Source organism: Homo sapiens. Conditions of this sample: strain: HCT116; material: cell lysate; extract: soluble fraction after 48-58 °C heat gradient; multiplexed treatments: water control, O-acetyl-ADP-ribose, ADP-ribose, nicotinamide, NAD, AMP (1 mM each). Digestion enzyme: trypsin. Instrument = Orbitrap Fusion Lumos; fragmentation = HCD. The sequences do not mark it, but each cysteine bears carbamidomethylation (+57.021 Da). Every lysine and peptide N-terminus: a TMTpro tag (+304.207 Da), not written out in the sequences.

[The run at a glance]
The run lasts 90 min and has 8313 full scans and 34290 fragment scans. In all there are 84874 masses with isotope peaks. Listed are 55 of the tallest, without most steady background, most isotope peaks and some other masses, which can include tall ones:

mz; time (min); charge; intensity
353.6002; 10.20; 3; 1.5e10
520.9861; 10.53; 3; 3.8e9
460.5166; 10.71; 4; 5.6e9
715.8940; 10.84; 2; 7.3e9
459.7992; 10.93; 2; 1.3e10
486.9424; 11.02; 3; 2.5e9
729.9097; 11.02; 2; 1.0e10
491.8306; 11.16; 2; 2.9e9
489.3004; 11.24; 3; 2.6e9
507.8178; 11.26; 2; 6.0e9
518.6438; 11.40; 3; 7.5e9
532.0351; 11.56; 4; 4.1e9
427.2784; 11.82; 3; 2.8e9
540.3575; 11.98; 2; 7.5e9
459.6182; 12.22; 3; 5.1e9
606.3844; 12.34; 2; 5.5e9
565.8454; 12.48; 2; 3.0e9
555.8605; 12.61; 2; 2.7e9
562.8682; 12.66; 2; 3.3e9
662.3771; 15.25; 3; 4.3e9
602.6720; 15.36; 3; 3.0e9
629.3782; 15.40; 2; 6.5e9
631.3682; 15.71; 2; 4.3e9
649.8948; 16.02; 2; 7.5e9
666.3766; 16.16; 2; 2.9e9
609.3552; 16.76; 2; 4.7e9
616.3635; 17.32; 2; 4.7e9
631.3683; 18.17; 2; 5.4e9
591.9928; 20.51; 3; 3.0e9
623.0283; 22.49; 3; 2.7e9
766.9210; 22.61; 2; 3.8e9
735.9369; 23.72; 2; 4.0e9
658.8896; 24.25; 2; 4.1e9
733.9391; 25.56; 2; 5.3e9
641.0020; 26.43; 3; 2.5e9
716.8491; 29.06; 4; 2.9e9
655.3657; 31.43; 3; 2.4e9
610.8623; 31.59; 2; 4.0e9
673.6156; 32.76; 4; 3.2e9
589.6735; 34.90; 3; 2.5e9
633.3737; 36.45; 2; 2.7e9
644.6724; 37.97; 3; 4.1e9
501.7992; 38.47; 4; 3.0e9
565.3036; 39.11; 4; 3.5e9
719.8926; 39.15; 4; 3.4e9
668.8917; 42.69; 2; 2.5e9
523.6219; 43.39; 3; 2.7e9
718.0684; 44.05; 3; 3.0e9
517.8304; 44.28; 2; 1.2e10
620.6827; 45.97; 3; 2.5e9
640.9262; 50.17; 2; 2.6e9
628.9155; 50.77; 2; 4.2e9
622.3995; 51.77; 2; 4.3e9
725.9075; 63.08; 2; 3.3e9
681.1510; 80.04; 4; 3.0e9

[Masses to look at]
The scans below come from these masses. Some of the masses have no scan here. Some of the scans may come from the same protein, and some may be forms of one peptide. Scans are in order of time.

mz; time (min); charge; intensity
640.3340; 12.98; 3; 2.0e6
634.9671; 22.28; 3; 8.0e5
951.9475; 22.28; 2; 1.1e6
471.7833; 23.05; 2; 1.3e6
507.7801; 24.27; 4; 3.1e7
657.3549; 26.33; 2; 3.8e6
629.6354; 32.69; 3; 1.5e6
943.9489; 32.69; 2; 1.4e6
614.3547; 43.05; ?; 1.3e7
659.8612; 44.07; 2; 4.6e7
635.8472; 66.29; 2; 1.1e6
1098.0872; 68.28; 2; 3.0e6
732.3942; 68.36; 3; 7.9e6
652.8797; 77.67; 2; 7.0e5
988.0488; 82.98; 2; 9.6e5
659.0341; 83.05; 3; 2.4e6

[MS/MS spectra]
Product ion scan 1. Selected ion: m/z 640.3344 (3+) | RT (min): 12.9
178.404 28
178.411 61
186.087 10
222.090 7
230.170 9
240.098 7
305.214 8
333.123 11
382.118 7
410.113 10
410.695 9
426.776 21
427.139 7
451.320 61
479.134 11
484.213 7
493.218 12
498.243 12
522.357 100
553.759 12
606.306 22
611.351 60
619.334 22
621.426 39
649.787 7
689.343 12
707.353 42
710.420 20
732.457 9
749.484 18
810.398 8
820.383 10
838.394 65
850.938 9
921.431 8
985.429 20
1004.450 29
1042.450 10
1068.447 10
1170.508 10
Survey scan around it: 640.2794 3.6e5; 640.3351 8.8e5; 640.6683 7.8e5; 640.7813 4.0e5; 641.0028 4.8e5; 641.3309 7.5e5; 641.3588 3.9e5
Best hit: EGDTMM[Oxidation]GQQVAK
P(correct): 0.99
Source protein: Prostaglandin reductase 1 (PTGR1, Q14914)
Peak annotations: 186.087 (internal GQ) | 305.214 (tag ion) | 333.123 (internal M[Oxidation]GQ) | 451.320 (y1) | 522.357 (y2) | 606.306 (b3) | 621.426 (y3) | 689.343 (b4-H2O) | 707.353 (b4) | 732.457 (y4-NH3) | 749.484 (y4) | 810.398 (a5) | 820.383 (b5-H2O) | 838.394 (b5) | 921.431 (b6-CH4SO) | 985.429 (b6) | 1042.450 (b7) | 1170.508 (b8)

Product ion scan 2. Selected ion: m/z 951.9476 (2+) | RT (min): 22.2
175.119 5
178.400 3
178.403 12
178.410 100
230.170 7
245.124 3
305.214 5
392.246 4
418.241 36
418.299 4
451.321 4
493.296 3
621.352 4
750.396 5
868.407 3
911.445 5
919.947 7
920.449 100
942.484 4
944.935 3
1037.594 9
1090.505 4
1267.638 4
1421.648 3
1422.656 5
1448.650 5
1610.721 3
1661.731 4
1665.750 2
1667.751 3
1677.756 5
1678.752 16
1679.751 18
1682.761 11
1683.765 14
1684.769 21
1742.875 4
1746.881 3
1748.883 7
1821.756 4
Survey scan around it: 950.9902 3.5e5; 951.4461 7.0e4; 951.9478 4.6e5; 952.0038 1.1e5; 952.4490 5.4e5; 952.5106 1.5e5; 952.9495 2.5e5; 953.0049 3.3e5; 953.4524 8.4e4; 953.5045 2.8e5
Best hit: STQEM[Oxidation]YFYDGVSR
P(correct): 0.90
Source protein: Glutamate-rich protein 1 (ERICH1, Q86X53)
Peak annotations: 175.119 (y1) | 245.124 (y2-NH3) | 305.214 (tag ion) | 392.246 (b1) | 418.241 (y4) | 493.296 (b2) | 621.352 (b3) | 750.396 (b4) | 919.947 (parent-CH4SO²⁺) | 1421.648 (b9-CH4SO) | 1422.656 (b9-CH4SO 13C)

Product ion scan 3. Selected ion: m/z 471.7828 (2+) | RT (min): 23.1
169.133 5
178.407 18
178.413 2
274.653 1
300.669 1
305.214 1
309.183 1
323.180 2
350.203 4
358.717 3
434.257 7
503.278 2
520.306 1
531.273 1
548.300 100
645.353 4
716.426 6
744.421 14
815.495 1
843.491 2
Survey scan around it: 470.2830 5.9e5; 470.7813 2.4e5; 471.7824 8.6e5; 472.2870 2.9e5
Best hit: unassigned

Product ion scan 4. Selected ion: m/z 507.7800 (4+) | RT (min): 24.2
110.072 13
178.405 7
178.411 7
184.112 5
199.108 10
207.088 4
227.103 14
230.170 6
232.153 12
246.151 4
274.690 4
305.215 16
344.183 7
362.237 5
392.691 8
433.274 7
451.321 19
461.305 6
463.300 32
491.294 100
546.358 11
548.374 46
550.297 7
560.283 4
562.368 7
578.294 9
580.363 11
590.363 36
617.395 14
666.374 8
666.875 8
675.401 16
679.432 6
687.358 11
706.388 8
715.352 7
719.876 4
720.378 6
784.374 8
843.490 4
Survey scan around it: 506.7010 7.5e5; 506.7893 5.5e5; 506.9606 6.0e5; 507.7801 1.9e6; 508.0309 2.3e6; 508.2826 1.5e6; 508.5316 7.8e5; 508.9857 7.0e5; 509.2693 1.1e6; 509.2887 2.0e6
Best hit: WVP[Oxidation]EITHHCPK
P(correct): 0.20
Other possibilities: WVPEITHH[Oxidation]CPK - 0.10; WVPEITH[Oxidation]HCPK - 0.10
Source protein: Cell division control protein 42 homolog (CDC42, P60953), if the peptide is right
Peak annotations, assuming the first: 110.072 (imm. H) | 274.690 (y2²⁺) | 305.215 (tag ion) | 344.183 (internal EIT) | 451.321 (y1) | 463.300 (a1) | 491.294 (b1) | 548.374 (y2) | 562.368 (a2) | 590.363 (b2) | 719.876 (y9²⁺) | 720.378 (y9²⁺ 13C)

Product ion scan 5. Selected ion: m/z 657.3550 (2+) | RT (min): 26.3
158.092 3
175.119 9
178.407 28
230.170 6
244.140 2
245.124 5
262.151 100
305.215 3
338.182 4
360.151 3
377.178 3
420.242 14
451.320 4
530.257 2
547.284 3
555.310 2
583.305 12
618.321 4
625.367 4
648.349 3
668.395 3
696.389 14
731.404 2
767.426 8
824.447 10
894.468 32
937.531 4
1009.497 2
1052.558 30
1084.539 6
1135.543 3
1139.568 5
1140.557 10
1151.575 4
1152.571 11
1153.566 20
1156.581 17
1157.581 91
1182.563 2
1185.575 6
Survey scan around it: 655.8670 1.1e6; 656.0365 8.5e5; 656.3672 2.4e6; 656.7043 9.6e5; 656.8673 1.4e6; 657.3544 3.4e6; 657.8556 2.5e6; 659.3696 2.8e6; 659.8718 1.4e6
Best hit: DYIAGLDSR
P(correct): 0.99
Source protein: Adenine phosphoribosyltransferase (APRT, P07741)
Peak annotations: 158.092 (y1-NH3) | 175.119 (y1) | 244.140 (y2-H2O) | 245.124 (y2-NH3) | 262.151 (y2) | 305.215 (tag ion) | 360.151 (y3-NH3) | 377.178 (y3) | 420.242 (b1) | 530.257 (y5-NH3) | 547.284 (y5) | 555.310 (a2) | 583.305 (b2) | 618.321 (y6) | 648.349 (parent-H2O²⁺) | 668.395 (a3) | 696.389 (b3) | 731.404 (y7) | 767.426 (b4) | 824.447 (b5) | 894.468 (y8) | 937.531 (b6) | 1052.558 (b7)

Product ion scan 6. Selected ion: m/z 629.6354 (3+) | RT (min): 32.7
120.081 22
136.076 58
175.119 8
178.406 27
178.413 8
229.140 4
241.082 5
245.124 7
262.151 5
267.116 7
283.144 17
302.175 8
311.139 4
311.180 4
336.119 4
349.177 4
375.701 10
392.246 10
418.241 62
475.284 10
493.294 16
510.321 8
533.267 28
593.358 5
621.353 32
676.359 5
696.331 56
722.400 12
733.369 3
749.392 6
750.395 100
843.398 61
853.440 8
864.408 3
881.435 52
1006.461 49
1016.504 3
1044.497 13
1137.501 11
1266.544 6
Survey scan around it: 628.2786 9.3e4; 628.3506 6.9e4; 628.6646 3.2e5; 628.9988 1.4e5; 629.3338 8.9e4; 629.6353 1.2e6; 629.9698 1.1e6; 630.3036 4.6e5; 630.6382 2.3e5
Relative to scan 2, the neutral mass is about 16.00 Da lighter. Shared peaks include that scan's b1, b2, b3, b4, y1 and y4.
Best hit: STQEMYFYDGVSR
P(correct): 0.99
Source protein: Glutamate-rich protein 1 (ERICH1, Q86X53)
Peak annotations: 120.081 (imm. F) | 136.076 (imm. Y) | 175.119 (y1) | 245.124 (y2-NH3) | 262.151 (y2) | 283.144 (internal YF-CO) | 311.139 (internal YF) | 336.119 (internal YDG) | 392.246 (b1) | 418.241 (y4) | 475.284 (b2-H2O) | 493.294 (b2) | 533.267 (y5) | 593.358 (a3) | 621.353 (b3) | 696.331 (y6) | 722.400 (a4) | 733.369 (b4-NH3) | 750.395 (b4) | 843.398 (y7) | 853.440 (a5) | 864.408 (b5-NH3) | 881.435 (b5) | 1006.461 (y8) | 1016.504 (a6) | 1044.497 (b6) | 1137.501 (y9) | 1266.544 (y10)

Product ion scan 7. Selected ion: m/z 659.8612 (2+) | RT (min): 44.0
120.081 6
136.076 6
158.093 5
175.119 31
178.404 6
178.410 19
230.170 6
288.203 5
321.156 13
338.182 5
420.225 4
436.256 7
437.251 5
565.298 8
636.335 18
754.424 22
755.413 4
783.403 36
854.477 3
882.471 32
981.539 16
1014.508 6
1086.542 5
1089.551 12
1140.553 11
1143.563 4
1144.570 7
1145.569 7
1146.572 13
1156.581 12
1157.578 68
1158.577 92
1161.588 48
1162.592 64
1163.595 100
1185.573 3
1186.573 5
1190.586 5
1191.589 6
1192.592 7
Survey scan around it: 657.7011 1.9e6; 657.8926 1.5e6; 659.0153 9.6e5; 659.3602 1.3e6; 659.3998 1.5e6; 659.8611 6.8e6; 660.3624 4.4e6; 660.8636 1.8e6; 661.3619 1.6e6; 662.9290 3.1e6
Best hit: MEAFVVYR
P(correct): 0.99
Source protein: Prostaglandin reductase 1 (PTGR1, Q14914)
Peak annotations: 120.081 (imm. F) | 136.076 (imm. Y) | 158.093 (y1-NH3) | 175.119 (y1) | 321.156 (y2-NH3) | 338.182 (y2) | 420.225 (y3-NH3) | 436.256 (b1) | 437.251 (y3) | 565.298 (b2) | 636.335 (b3) | 754.424 (y6) | 755.413 (a4) | 783.403 (b4) | 854.477 (a5) | 882.471 (b5) | 981.539 (b6)

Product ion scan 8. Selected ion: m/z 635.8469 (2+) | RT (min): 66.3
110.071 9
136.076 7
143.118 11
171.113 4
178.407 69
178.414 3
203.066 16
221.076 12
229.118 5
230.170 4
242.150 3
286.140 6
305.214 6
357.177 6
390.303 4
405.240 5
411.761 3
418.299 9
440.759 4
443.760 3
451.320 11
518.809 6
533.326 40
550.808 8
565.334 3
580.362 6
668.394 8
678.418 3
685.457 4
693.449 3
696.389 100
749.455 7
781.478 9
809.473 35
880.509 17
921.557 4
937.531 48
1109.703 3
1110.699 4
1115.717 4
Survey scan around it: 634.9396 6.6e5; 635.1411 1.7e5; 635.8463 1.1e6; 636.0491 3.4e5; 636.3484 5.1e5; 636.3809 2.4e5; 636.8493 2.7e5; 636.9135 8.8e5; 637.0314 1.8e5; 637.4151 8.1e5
Best hit: IDYIAGLDS
P(correct): 0.99
Source protein: Adenine phosphoribosyltransferase (APRT, P07741)
Peak annotations: 136.076 (imm. Y) | 143.118 (internal GL-CO) | 171.113 (internal GL) | 203.066 (y2-H2O) | 221.076 (y2) | 229.118 (internal LD) | 242.150 (internal IAG) | 286.140 (internal GLD) | 305.214 (tag ion) | 357.177 (internal AGLD) | 390.303 (a1) | 418.299 (b1) | 533.326 (b2) | 668.394 (a3) | 696.389 (b3) | 781.478 (a4) | 809.473 (b4) | 880.509 (b5) | 937.531 (b6)

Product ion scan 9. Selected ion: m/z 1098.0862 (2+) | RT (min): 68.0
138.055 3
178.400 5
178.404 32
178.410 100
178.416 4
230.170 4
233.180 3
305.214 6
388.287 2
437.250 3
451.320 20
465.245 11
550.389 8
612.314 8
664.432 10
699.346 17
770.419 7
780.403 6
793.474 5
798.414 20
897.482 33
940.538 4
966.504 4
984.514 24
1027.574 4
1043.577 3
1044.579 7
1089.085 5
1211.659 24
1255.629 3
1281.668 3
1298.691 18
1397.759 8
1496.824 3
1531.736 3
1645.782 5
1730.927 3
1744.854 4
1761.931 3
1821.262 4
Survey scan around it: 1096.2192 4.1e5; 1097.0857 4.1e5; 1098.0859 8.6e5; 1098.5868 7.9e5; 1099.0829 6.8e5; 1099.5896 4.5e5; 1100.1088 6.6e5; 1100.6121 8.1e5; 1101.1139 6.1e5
Best hit: CFSVVSPSSFENVK
P(correct): 0.99
Source protein: Cell division control protein 42 homolog (CDC42, P60953)
Peak annotations: 305.214 (tag ion) | 437.250 (a1) | 451.320 (y1) | 465.245 (b1) | 550.389 (y2) | 612.314 (b2) | 664.432 (y3) | 699.346 (b3) | 770.419 (a4) | 780.403 (b4-H2O) | 793.474 (y4) | 798.414 (b4) | 897.482 (b5) | 940.538 (y5) | 966.504 (b6-H2O) | 984.514 (b6) | 1027.574 (y6) | 1089.085 (parent-H2O²⁺) | 1211.659 (y8) | 1255.629 (b9) | 1281.668 (y9-NH3) | 1298.691 (y9) | 1397.759 (y10) | 1496.824 (y11) | 1531.736 (b11) | 1645.782 (b12) | 1730.927 (y13) | 1744.854 (b13)

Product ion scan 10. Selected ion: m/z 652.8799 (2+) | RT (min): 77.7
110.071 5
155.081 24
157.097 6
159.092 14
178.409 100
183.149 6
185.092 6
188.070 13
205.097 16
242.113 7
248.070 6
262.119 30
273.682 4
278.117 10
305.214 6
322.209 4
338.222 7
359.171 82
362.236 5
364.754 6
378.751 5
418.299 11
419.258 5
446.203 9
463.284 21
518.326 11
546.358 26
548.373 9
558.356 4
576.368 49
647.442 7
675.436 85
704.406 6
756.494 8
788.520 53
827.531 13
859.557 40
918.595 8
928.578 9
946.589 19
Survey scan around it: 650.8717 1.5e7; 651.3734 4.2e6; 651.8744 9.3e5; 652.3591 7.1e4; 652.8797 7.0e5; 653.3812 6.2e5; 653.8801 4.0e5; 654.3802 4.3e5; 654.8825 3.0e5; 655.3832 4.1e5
Best hit: GTIVLASPGW
P(correct): 0.99
Source protein: Prostaglandin reductase 1 (PTGR1, Q14914)
Peak annotations: 155.081 (internal PG) | 157.097 (internal SP-CO) | 159.092 (imm. W) | 185.092 (internal SP) | 205.097 (y1) | 242.113 (internal SPG) | 262.119 (y2) | 305.214 (tag ion) | 359.171 (y3) | 362.236 (b1) | 446.203 (y4) | 463.284 (b2) | 548.373 (a3) | 558.356 (b3-H2O) | 576.368 (b3) | 647.442 (a4) | 675.436 (b4) | 788.520 (b5) | 859.557 (b6) | 918.595 (a7) | 928.578 (b7-H2O) | 946.589 (b7)

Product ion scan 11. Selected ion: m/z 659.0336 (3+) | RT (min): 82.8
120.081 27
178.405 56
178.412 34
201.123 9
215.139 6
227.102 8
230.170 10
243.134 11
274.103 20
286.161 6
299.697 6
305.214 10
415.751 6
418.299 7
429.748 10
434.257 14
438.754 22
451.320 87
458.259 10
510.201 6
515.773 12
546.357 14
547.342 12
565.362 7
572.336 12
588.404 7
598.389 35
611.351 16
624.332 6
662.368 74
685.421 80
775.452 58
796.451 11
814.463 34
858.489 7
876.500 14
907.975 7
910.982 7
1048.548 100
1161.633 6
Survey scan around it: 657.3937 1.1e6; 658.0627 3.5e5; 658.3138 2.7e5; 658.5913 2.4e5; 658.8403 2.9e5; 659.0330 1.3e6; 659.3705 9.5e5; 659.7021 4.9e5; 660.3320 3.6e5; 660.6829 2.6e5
Best hit: ELDLTGDLESFK
P(correct): 0.99
Source protein: Rho GDP-dissociation inhibitor 1 (ARHGDIA, P52565)
Peak annotations: 120.081 (imm. F) | 215.139 (internal LT) | 243.134 (internal LE) | 274.103 (internal TGD) | 299.697 (y2²⁺) | 305.214 (tag ion) | 434.257 (b1) | 451.320 (y1) | 547.342 (b2) | 598.389 (y2) | 662.368 (b3) | 685.421 (y3) | 775.452 (b4) | 796.451 (y4-H2O) | 814.463 (y4) | 858.489 (b5-H2O) | 876.500 (b5) | 1048.548 (b7) | 1161.633 (b8)

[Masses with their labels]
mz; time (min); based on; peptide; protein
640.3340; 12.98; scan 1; EGDTMM[Oxidation]GQQVAK; PTGR1
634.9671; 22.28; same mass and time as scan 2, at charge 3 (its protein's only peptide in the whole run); STQEM[Oxidation]YFYDGVSR; ERICH1 (rests on one peptide)
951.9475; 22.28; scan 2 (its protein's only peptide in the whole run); STQEM[Oxidation]YFYDGVSR; ERICH1 (rests on one peptide)
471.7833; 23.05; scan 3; unknown; -
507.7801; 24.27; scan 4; WVP[Oxidation]EITHHCPK (only a guess); CDC42, if the peptide is right
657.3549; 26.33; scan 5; DYIAGLDSR; APRT
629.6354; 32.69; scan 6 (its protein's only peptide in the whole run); STQEMYFYDGVSR; ERICH1 (rests on one peptide)
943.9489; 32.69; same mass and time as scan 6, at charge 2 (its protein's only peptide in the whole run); STQEMYFYDGVSR; ERICH1 (rests on one peptide)
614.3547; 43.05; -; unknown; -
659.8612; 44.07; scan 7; MEAFVVYR; PTGR1
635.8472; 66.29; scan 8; IDYIAGLDS; APRT
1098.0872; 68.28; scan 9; CFSVVSPSSFENVK; CDC42
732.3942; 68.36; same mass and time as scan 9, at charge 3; CFSVVSPSSFENVK; CDC42
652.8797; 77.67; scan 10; GTIVLASPGW; PTGR1
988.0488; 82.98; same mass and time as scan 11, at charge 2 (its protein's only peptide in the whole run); ELDLTGDLESFK; ARHGDIA (rests on one peptide)
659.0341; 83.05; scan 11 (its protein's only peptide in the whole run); ELDLTGDLESFK; ARHGDIA (rests on one peptide)

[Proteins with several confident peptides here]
- Scans 1, 7 and 10: 3 peptides of Prostaglandin reductase 1 (PTGR1, Q14914). These scans cover residues 59-70, 82-91 and 267-274 of its 329 residues.
- Scans 5 and 8: 2 peptides of Adenine phosphoribosyltransferase (APRT, P07741). These scans cover residues 58-67 of its 180 residues.